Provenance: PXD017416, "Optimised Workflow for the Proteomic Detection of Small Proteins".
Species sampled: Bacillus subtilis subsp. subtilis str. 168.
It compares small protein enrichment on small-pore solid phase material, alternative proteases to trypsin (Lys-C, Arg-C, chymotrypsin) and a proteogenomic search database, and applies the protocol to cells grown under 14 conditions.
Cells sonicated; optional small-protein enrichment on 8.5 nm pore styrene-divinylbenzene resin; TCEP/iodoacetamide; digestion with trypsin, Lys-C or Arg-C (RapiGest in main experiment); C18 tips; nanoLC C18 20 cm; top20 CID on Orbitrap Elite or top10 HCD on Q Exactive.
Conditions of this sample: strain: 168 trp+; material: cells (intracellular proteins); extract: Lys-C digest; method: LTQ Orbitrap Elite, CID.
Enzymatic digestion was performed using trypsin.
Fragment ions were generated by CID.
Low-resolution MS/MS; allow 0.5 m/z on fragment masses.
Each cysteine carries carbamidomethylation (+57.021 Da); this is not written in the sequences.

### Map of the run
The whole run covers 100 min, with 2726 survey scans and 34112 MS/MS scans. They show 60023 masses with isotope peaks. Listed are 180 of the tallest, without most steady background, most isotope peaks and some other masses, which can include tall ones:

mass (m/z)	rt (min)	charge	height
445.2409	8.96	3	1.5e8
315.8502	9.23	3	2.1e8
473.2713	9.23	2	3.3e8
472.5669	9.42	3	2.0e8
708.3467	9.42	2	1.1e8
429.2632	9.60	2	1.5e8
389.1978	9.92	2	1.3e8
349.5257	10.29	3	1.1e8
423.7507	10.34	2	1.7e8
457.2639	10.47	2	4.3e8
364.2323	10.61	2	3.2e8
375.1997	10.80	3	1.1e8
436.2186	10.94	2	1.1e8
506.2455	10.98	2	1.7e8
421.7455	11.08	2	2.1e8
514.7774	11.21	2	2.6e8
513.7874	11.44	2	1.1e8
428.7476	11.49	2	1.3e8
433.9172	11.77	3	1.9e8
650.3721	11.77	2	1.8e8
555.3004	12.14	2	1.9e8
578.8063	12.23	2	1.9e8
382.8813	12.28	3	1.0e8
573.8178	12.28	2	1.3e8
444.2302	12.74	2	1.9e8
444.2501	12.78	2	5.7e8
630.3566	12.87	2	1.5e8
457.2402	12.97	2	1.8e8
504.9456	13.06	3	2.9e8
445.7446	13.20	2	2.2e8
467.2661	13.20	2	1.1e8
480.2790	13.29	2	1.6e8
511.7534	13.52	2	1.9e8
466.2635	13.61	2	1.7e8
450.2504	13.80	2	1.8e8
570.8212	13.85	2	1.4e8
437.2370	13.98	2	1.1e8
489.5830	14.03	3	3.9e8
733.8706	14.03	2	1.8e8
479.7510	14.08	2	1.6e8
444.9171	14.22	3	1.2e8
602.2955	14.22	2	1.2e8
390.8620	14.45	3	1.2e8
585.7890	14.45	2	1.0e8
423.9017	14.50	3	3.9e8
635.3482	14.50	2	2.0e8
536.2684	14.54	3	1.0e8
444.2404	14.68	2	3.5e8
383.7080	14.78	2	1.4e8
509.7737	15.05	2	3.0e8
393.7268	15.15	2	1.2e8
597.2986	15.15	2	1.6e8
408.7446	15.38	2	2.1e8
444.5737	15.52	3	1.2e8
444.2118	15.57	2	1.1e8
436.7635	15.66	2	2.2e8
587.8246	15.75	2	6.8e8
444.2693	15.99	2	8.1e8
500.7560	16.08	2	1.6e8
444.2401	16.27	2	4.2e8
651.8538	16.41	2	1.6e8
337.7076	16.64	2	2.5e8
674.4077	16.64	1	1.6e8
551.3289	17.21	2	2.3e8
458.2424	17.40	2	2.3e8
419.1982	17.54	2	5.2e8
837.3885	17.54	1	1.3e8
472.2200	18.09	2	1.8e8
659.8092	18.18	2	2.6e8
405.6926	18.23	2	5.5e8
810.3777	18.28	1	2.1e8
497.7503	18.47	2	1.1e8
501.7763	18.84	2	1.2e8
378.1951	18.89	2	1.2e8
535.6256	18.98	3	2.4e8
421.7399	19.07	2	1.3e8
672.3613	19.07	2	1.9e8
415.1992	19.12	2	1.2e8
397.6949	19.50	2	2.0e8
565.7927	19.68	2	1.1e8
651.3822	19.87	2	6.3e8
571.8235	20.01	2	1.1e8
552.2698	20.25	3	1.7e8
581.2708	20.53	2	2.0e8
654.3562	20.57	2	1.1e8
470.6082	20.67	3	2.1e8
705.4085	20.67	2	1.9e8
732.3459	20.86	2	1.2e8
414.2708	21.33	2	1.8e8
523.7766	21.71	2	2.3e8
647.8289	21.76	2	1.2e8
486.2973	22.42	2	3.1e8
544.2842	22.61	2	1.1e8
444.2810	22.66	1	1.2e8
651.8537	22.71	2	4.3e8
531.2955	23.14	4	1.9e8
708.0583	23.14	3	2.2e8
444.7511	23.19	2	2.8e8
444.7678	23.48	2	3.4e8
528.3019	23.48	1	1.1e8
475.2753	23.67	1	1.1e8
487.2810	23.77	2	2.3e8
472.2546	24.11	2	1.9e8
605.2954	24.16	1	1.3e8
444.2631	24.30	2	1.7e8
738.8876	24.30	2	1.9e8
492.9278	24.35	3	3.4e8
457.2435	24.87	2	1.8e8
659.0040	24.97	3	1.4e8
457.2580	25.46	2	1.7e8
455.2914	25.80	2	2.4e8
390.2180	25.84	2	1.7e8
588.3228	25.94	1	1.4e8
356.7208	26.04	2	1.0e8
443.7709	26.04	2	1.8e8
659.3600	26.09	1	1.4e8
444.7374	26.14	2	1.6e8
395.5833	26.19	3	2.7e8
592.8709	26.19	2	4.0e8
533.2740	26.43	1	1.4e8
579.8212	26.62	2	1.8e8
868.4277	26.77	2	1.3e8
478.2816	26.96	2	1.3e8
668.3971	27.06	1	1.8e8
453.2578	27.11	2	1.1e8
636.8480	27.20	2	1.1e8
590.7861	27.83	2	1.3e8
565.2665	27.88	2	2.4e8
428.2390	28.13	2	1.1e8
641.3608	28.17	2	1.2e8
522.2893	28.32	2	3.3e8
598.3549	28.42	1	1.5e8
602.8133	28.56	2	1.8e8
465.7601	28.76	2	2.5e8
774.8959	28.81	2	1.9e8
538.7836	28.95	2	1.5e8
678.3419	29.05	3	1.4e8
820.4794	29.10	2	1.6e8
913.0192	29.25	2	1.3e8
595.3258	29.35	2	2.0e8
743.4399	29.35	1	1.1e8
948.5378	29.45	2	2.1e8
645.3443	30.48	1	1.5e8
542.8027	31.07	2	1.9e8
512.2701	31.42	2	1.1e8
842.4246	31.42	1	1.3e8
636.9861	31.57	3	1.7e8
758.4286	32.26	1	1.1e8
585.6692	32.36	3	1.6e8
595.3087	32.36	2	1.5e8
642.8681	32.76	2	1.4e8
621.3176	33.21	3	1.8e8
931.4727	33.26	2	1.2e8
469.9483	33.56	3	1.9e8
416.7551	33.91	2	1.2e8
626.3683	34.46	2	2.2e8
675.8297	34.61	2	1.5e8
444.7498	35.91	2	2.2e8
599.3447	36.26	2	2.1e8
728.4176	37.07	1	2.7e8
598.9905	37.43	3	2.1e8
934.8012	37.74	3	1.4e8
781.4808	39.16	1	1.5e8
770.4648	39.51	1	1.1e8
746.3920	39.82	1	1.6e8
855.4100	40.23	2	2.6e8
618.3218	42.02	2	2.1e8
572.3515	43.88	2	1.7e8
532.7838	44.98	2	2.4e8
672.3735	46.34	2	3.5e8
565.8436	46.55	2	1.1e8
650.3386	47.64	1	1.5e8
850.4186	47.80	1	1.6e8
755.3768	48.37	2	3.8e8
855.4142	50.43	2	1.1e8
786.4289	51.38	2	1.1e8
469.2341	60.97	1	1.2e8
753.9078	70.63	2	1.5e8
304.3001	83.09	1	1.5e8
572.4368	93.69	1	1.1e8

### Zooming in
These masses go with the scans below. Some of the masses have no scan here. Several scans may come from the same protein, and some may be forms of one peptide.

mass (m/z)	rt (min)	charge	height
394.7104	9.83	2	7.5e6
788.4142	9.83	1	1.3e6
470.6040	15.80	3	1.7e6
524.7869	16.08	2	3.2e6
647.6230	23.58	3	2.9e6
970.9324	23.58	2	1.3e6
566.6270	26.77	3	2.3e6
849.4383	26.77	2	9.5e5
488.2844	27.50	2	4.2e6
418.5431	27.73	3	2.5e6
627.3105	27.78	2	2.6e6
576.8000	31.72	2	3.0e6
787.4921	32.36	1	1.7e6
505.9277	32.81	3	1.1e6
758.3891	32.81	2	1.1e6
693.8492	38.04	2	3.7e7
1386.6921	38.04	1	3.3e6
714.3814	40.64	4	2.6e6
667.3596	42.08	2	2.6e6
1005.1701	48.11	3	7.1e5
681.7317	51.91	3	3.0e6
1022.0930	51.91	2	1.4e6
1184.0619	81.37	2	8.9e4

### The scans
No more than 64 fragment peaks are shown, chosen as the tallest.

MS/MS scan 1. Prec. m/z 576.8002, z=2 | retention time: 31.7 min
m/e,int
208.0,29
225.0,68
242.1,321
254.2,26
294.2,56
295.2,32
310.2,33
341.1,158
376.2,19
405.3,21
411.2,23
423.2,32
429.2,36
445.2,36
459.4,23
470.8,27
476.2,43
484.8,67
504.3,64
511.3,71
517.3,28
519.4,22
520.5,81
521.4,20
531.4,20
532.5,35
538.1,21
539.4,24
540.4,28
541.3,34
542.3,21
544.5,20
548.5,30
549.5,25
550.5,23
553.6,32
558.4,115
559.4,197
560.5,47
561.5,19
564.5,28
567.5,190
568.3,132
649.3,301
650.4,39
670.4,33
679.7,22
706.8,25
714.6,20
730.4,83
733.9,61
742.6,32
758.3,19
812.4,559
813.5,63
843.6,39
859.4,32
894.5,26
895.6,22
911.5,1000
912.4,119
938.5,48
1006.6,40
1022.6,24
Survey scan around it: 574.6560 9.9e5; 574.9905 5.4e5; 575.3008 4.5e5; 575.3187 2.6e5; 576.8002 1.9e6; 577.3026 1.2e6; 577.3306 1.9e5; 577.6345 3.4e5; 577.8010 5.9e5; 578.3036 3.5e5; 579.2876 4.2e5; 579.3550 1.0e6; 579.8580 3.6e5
Peptide: LQVYPEEFK
Chance of being right: 0.99
Annotated peaks:
911.5	y7
812.4	y6
242.1	b2
649.3	y5
567.5	p-H2O^2
341.1	b3
912.4	y7 isotope
730.4	b6
520.5	y8^2
225.0	b2-NH3
504.3	b4
813.5	y6 isotope
294.2	y2
476.2	a4
1006.6	b8
650.4	y5 isotope
859.4	b7
423.2	y3
894.5	y7-NH3
1022.6	y8-NH3

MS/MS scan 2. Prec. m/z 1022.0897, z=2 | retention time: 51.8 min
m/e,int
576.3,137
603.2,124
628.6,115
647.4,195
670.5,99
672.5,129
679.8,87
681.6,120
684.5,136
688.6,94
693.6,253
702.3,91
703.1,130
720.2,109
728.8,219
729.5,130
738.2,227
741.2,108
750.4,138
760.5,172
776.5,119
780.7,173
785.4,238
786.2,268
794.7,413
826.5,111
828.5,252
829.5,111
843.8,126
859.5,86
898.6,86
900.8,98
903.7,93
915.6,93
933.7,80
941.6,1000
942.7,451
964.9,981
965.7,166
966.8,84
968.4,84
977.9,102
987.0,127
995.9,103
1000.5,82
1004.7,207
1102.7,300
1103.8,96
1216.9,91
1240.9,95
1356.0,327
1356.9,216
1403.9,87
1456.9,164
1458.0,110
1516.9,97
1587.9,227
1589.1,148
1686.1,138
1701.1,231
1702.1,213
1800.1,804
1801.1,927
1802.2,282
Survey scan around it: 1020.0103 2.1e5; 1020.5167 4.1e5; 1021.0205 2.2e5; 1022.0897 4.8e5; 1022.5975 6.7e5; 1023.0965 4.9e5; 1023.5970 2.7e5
Peptide: DIGRSVSLLPTTYIAIVPK
Chance of being right: 0.99
Annotated peaks:
941.6	b9
964.9	y18^2
1801.1	b17 isotope
1800.1	b17
942.7	b9 isotope
794.7	b15^2
1102.7	y10
828.5	b8
1701.1	b16
1587.9	b15
1702.1	b16 isotope
1589.1	b15 isotope
829.5	b8 isotope
1516.9	b14
1103.8	y10 isotope
1403.9	b13

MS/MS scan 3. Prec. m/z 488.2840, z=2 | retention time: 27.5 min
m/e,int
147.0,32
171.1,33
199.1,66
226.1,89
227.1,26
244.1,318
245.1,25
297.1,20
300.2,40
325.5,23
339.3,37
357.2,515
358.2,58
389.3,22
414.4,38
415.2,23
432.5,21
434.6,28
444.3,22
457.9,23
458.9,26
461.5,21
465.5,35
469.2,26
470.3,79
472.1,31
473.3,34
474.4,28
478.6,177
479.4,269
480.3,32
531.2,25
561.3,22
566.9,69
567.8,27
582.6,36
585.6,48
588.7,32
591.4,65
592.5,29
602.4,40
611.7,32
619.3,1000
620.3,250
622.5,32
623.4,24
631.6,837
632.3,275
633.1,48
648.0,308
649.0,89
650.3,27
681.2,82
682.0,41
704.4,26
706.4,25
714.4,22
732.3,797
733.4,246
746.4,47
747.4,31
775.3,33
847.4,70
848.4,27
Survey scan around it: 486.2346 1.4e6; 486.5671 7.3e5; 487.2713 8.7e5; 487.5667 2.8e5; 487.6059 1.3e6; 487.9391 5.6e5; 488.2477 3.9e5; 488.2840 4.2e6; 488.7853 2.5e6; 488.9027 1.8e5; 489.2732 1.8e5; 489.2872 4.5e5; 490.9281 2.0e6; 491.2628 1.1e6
Peptide: RLSFDLPK
Chance of being right: 0.99
Annotated peaks:
619.3	y5
732.3	b6
357.2	y3 or b3
244.1	y2
479.4	p-H2O^2
620.3	y5 isotope
733.4	b6 isotope
226.1	y2-H2O
147.0	y1
704.4	a6
706.4	y6
714.4	b6-H2O

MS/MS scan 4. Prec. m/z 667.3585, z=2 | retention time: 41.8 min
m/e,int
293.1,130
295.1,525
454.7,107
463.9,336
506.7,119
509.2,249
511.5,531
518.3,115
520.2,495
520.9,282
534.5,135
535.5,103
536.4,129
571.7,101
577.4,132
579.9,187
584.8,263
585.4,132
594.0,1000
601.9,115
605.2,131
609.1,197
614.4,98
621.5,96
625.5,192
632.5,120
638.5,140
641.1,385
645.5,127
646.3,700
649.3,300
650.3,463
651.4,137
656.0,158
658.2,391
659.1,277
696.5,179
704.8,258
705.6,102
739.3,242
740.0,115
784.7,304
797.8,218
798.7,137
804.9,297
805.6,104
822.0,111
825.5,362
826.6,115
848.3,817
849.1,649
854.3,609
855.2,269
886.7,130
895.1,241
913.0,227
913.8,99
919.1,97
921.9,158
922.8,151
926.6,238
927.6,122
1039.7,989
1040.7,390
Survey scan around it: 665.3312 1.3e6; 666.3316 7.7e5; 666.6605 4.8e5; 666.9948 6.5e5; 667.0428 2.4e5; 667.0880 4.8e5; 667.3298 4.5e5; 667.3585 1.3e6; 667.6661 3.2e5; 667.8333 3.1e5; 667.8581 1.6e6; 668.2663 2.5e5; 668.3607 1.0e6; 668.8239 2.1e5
Peptide: AAVRNIAETLFE
Chance of being right: 0.99
Annotated peaks:
594.0	b11^2
1039.7	b10
295.1	y2
658.2	p-H2O^2
1040.7	b10 isotope
825.5	b8
463.9	b9^2
509.2	y4
926.6	b9
625.5	b6
696.5	b7
638.5	y5
927.6	b9 isotope
826.6	b8 isotope

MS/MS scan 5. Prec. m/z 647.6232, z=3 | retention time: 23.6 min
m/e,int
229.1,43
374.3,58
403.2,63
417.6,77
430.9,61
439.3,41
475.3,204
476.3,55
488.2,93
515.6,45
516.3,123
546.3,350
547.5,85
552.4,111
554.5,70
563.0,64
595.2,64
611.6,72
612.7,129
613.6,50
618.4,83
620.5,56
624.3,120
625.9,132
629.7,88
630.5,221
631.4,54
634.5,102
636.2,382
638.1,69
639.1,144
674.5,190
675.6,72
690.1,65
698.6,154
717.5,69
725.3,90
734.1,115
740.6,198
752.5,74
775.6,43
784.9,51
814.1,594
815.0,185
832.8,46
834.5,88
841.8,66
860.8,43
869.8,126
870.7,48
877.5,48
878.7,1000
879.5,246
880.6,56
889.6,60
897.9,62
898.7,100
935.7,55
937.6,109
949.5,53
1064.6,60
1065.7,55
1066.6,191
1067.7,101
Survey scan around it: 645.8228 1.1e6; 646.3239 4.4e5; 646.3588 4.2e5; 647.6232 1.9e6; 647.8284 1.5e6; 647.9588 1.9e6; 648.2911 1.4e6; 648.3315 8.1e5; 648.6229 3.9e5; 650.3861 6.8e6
Peptide: ANEFRVCDDCQATNIK
Chance of being right: 0.99
Annotated peaks:
878.7	y14^2
814.1	y13^2
546.3	y5
475.3	y4
740.6	y12^2
674.5	y6
698.6	b11^2
612.7	y10^2
624.3	y15^3
734.1	b12^2
634.5	b10^2
834.5	y7
547.5	y5 isotope
618.4	b5
675.6	y6 isotope
554.5	b9^2
717.5	b6
897.9	b15^2
1064.6	y9
374.3	y3
935.7	y15^2
476.3	y4 isotope
949.5	y8
877.5	b7
439.3	b7^2

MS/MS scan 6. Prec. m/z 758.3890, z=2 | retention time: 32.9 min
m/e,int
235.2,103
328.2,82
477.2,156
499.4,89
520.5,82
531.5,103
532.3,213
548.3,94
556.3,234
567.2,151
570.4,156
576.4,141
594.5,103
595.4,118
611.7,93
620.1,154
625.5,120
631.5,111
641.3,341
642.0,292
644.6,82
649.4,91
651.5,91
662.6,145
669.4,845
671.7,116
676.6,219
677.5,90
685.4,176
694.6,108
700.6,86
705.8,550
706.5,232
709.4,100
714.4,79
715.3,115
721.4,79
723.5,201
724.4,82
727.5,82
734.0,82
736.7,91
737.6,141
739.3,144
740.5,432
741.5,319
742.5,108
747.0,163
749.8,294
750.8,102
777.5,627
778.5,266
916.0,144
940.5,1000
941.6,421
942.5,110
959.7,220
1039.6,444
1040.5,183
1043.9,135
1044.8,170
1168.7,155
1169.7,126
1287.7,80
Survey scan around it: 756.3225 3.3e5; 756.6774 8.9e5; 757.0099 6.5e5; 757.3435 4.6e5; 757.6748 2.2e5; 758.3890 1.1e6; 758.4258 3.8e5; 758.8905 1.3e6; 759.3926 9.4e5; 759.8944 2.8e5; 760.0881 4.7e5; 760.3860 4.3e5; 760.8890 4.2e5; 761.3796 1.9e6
Peptide: YALQ(deam)VYPEEFKK
Chance of being right: 0.99
Annotated peaks:
940.5	y7
777.5	y6
1039.6	y8
941.6	y7 isotope
641.3	y10^2
778.5	y6 isotope
1040.5	y8 isotope
477.2	b4
1168.7	y9
739.3	b6
576.4	b5
1169.7	y9 isotope
235.2	b2
548.3	a5
520.5	y8^2
721.4	b6-H2O

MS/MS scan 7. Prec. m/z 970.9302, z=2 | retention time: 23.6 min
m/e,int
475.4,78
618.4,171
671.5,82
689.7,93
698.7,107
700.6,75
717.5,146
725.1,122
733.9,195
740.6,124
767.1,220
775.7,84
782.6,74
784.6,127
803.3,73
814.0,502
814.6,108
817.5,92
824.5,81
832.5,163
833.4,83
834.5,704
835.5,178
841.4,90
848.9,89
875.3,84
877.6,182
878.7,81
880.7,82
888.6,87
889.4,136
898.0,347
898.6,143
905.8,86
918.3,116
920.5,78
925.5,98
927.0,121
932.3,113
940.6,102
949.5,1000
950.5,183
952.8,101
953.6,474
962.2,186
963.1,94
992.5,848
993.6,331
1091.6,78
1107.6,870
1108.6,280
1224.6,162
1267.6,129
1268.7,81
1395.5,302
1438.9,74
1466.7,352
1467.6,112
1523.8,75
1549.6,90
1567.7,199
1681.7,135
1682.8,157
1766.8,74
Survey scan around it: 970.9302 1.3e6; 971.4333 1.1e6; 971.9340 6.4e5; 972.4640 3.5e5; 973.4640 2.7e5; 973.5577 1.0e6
The same neutral mass as scan 5, at another charge and at about the same time. Shared peaks include that scan's b7, b12^2, b15^2, y4, y7, y8, y12^2 and y13^2.
Peptide: ANEFRVCDDCQATNIK
Chance of being right: 0.99
Annotated peaks:
949.5	y8
1107.6	b9
992.5	b8
834.5	y7
814.0	y13^2
1466.7	b12
898.0	b15^2
993.6	b8 isotope
1395.5	b11
1108.6	b9 isotope
1567.7	b13
733.9	b12^2
962.2	p-H2O^2
950.5	y8 isotope
877.6	b7
835.5	y7 isotope
618.4	b5
1224.6	y10
1682.8	b14 isotope
717.5	b6
1681.7	b14
1267.6	b10
784.6	b13^2
740.6	y12^2
1467.6	b12 isotope
817.5	y7-NH3
841.4	b14^2
1549.6	b13-H2O
1268.7	b10 isotope
475.4	y4
1766.8	a15

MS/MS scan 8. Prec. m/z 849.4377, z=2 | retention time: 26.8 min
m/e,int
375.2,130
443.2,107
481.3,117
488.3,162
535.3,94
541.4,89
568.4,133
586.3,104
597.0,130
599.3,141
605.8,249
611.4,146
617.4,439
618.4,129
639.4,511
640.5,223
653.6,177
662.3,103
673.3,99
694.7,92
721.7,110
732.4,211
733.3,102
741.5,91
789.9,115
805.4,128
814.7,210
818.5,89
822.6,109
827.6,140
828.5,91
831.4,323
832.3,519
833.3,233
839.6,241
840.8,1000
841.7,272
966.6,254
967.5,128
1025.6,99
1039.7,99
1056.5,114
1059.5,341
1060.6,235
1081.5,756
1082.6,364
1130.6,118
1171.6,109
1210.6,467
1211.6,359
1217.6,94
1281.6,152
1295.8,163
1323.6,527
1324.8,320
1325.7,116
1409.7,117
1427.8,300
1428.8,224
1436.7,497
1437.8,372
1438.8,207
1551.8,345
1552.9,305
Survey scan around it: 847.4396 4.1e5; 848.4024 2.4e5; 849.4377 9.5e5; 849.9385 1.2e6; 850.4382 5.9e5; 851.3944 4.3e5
Peptide: NRPLSAPTEDELIDK
Chance of being right: 0.99
Annotated peaks:
840.8	p-H2O^2
1081.5	b10
1323.6	b12
639.4	b6
1436.7	b13
1210.6	b11
617.4	y5
1437.8	b13 isotope
1082.6	b10 isotope
1211.6	b11 isotope
1551.8	b14
1059.5	y9
1324.8	b12 isotope
1552.9	b14 isotope
1427.8	y13
966.6	b9
605.8	b11^2
1060.6	y9 isotope
1428.8	y13 isotope
640.5	b6 isotope
732.4	y6
488.3	y4
611.4	a6
599.3	y5-H2O
568.4	b5
375.2	y3
618.4	y5 isotope
967.5	b9 isotope
1130.6	y10
1409.7	y13-H2O
481.3	b4
662.3	b12^2
733.3	y6 isotope
1217.6	y11
541.4	b10^2

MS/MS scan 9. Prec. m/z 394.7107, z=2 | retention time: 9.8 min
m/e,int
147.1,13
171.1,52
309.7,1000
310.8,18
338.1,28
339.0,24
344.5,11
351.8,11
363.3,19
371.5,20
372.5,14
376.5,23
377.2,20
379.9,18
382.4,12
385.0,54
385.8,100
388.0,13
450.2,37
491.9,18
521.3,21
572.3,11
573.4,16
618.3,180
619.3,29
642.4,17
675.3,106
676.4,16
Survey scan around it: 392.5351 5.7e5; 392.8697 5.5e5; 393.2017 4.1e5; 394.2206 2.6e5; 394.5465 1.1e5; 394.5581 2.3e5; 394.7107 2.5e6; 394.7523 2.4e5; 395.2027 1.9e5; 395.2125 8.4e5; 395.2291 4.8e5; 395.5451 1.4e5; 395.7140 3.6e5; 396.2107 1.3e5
Peptide: LGPASSEK
Chance of being right: 0.99
Annotated peaks:
309.7	y6^2
618.3	y6
675.3	y7
385.8	p-H2O^2
171.1	b2
450.2	y4
619.3	y6 isotope
338.1	y7^2
521.3	y5
676.4	y7 isotope
147.1	y1

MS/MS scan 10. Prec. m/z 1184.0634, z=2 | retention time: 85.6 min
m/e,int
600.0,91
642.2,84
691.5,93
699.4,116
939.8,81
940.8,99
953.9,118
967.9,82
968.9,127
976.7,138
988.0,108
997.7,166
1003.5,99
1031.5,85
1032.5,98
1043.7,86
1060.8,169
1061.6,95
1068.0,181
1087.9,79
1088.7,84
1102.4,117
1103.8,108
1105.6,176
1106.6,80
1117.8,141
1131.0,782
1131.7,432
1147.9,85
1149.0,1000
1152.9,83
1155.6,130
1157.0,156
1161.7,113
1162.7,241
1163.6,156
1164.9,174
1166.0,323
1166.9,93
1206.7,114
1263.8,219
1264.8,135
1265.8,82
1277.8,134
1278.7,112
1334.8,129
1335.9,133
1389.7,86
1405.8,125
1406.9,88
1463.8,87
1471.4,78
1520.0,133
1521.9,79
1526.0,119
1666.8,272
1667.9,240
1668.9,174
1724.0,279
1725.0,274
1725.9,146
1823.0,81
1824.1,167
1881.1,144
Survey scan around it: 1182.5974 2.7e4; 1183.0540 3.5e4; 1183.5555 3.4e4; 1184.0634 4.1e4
Peptide: unidentified

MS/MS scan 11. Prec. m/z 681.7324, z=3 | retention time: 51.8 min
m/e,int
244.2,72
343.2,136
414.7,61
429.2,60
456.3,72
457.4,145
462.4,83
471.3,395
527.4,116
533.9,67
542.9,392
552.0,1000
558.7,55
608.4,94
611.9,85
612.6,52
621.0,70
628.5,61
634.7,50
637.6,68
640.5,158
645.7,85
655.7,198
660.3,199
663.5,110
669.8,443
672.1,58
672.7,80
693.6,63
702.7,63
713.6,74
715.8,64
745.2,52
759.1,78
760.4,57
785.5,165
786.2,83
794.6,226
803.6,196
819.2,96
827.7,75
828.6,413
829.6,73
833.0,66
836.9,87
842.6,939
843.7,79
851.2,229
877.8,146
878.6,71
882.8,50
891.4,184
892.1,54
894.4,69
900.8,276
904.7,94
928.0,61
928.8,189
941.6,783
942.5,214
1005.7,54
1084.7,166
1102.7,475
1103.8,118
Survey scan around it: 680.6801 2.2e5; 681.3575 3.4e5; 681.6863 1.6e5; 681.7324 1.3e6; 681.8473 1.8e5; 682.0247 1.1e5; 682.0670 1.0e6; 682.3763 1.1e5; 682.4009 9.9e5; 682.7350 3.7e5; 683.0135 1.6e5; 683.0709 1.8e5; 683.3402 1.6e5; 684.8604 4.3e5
Same neutral mass as scan 2, at another charge and at about the same time. The peaks in common include that scan's b8, b9, b15^2 and y10.
Peptide: DIGRSVSLLPTTYIAIVPK
Chance of being right: 0.99
Annotated peaks:
552.0	y10^2
941.6	b9
1102.7	y10
828.6	b8
471.3	b9^2
542.9	y10-H2O^2
900.8	b17^2
851.2	b16^2
794.6	b15^2
942.5	b9 isotope
803.6	y7
1084.7	y10-H2O
785.5	y7-H2O or b15-H2O^2
640.5	y6
343.2	y3
1103.8	y10 isotope
527.4	y5
904.7	y8
608.4	y11^2
611.9	b12-H2O^2
462.4	b9-H2O^2
759.1	b14^2
829.6	b8 isotope
456.3	y4
244.2	y2
621.0	b12^2
414.7	b8^2
628.5	b6
1005.7	y9

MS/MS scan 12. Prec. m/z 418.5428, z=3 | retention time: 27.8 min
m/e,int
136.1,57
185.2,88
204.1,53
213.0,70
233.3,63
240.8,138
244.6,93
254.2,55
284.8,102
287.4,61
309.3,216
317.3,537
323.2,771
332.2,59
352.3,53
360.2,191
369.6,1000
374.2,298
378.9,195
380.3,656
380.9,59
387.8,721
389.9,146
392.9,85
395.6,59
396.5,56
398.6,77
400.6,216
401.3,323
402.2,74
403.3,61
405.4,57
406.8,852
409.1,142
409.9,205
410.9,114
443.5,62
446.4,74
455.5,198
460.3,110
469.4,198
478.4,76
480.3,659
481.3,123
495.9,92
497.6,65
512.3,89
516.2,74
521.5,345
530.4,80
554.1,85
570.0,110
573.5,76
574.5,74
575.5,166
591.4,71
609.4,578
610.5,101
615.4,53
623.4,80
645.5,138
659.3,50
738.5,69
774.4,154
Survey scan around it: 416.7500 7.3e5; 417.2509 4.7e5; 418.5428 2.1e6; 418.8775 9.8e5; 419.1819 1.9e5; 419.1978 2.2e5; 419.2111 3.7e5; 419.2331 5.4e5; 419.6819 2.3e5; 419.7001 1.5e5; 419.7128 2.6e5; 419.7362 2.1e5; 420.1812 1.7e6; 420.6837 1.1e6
Peptide: DPRFEEYGLK
Chance of being right: 0.99
Annotated peaks:
369.6	y6^2
323.2	b5^2
387.8	b6^2
480.3	y4
380.3	y9^3
609.4	y5
317.3	y3
521.5	y8^2
469.4	b7^2
378.9	b6-H2O^2
774.4	b6
645.5	b5
240.8	y4^2
481.3	y4 isotope
570.0	y9^2
460.3	b7-H2O^2
610.5	y5 isotope
512.3	y8-H2O^2
185.2	b3^2 or a2
516.2	b4
213.0	b2
738.5	y6
136.1	imm. Y
352.3	b3-NH3

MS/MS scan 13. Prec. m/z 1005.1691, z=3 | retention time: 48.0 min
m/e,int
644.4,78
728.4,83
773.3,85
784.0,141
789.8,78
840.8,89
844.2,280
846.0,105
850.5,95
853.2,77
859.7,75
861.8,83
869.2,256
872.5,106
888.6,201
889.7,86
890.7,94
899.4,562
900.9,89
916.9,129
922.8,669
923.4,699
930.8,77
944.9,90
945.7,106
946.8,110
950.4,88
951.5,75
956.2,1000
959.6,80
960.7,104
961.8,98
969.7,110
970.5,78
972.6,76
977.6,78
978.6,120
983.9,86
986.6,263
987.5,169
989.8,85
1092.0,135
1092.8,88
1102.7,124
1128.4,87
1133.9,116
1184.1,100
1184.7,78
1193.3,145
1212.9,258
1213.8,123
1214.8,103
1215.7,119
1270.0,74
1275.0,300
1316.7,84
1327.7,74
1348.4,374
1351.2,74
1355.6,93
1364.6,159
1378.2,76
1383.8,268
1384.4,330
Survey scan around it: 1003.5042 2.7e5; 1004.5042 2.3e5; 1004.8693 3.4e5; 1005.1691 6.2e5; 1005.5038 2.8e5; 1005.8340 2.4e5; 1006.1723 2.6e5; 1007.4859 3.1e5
Peptide: KRDTSAGIDTTSIFSRPSYVTTYFAVE via the M+1 peak
Chance of being right: 0.85
Runners-up: none of these (confidence 0.15)
Annotated peaks:
956.2	b26^3
922.8	b25^3
899.4	b24^3
1348.4	b24^2
1275.0	b23^2
1383.8	b25^2
869.2	b16^2
1364.6	y25^2
1193.3	b22^2
1092.0	b20^2
890.7	y15^2

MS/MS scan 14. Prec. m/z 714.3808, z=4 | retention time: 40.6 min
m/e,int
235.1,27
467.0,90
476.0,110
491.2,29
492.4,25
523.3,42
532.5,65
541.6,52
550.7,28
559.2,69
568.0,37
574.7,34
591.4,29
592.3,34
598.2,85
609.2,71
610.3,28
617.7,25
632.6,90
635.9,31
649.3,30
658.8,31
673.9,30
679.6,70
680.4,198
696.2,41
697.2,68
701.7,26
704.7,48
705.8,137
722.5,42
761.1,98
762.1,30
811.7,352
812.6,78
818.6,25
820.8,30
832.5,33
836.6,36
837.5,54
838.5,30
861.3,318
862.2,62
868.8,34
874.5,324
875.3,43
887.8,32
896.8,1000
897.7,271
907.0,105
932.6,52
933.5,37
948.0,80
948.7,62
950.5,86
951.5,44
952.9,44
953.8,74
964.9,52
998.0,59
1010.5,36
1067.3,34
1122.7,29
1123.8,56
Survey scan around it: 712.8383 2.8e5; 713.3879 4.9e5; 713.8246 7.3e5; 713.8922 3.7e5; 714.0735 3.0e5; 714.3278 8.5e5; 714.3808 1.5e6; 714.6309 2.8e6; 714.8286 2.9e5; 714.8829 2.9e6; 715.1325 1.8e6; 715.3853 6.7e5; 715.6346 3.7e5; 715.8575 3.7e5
Peptide: HPGFAVLNNIAVTQEGRPLFENRFK
Chance of being right: 0.99
Annotated peaks:
896.8	y15^2
811.7	y13^2
874.5	y23^3
861.3	y14^2
705.8	y18-H2O^3
476.0	b9^2
907.0	y24^3
761.1	y12^2
467.0	b9-H2O^2
632.6	y10^2
950.5	b9
598.2	y15^3
609.2	b6
1123.8	y19^2
932.6	b9-H2O
722.5	b7
836.6	b8
591.4	b6-H2O
610.3	b6 isotope
235.1	b2

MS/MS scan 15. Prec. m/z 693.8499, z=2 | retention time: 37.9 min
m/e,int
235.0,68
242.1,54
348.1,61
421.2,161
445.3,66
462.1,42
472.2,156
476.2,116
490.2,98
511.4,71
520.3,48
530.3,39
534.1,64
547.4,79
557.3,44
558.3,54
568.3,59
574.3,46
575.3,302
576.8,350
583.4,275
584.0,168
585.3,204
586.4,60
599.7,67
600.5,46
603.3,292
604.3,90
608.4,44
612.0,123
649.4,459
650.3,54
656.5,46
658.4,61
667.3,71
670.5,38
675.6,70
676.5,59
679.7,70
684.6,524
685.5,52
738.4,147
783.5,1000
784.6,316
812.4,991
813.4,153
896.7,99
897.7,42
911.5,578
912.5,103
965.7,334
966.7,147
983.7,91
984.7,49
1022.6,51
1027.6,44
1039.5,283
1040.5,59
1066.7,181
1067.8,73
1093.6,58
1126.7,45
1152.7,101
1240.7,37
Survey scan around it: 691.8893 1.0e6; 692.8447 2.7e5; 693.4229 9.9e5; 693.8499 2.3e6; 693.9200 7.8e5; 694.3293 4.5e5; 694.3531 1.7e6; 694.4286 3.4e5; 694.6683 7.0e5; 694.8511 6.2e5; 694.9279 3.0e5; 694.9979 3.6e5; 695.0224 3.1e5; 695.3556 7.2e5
Relative to scan 1, the neutral mass is about 234.10 Da heavier. The peaks in common include scan 1's y5, y6, y7 and y8^2. Shifted by that mass: that scan's b2 to 476.2 (b4 here), b3 to 575.3 (b5 here), b4 to 738.4 (b6 here), b7 to 1093.6 (b9 here), b8 to 1240.7 (b10 here).
Peptide: YALQVYPEEFK
Chance of being right: 0.99
Annotated peaks:
812.4	y6
911.5	y7
684.6	p-H2O^2
649.4	y5
576.8	y9^2
575.3	b5
603.3	y10-H2O^2
1039.5	y8
813.4	y6 isotope
738.4	b6
476.2	b4
912.5	y7 isotope
1152.7	y9
235.0	b2
348.1	b3
1040.5	y8 isotope
1093.6	b9
650.3	y5 isotope
558.3	b5-NH3
520.3	y8^2
557.3	b5-H2O
1240.7	b10

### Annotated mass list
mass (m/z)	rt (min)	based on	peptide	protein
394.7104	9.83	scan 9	LGPASSEK	ycdA
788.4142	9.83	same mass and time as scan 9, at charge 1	LGPASSEK	ycdA
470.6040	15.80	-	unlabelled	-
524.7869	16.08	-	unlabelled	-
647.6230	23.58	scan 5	ANEFRVCDDCQATNIK	ywzC
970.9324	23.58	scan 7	ANEFRVCDDCQATNIK	ywzC
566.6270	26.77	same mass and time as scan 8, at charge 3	NRPLSAPTEDELIDK	ywzC
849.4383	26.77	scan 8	NRPLSAPTEDELIDK	ywzC
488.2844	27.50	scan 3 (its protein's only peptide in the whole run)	RLSFDLPK	nin (rests on one peptide)
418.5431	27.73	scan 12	DPRFEEYGLK	lutC
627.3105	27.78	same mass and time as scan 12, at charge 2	DPRFEEYGLK	lutC
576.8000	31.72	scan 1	LQVYPEEFK	ycdA
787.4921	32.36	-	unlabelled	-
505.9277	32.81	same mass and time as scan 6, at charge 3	YALQ(deam)VYPEEFKK	ycdA
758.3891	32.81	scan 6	YALQ(deam)VYPEEFKK	ycdA
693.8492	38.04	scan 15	YALQVYPEEFK	ycdA
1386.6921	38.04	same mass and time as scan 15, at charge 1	YALQVYPEEFK	ycdA
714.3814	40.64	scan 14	HPGFAVLNNIAVTQEGRPLFENRFK	hmoB
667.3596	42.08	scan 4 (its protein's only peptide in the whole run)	AAVRNIAETLFE	yojN (rests on one peptide)
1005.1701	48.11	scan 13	KRDTSAGIDTTSIFSRPSYVTTYFAVE via the M+1 peak	hmoB
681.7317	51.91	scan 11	DIGRSVSLLPTTYIAIVPK	lutC
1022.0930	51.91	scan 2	DIGRSVSLLPTTYIAIVPK	lutC
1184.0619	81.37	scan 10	unlabelled	-

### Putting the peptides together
- Scans 1, 6, 9 and 15: 4 peptides of Uncharacterized lipoprotein YcdA (ycdA, O34538). These scans cover residues 302-321 of its 354 residues.
- Scans 2, 11 and 12: 2 peptides of Lactate utilization protein C (lutC, O32259). These scans cover residues 95-104 and 160-178 of its 240 residues.
- Scans 5, 7 and 8: 2 peptides of UPF0741 protein YwzC (ywzC, O32280). These scans cover residues 2-17 and 53-67 of its 74 residues.
- Scans 13 and 14: 2 peptides of Heme-degrading monooxygenase HmoB (hmoB, P38049). These scans cover residues 63-87 and 140-166 of its 166 residues.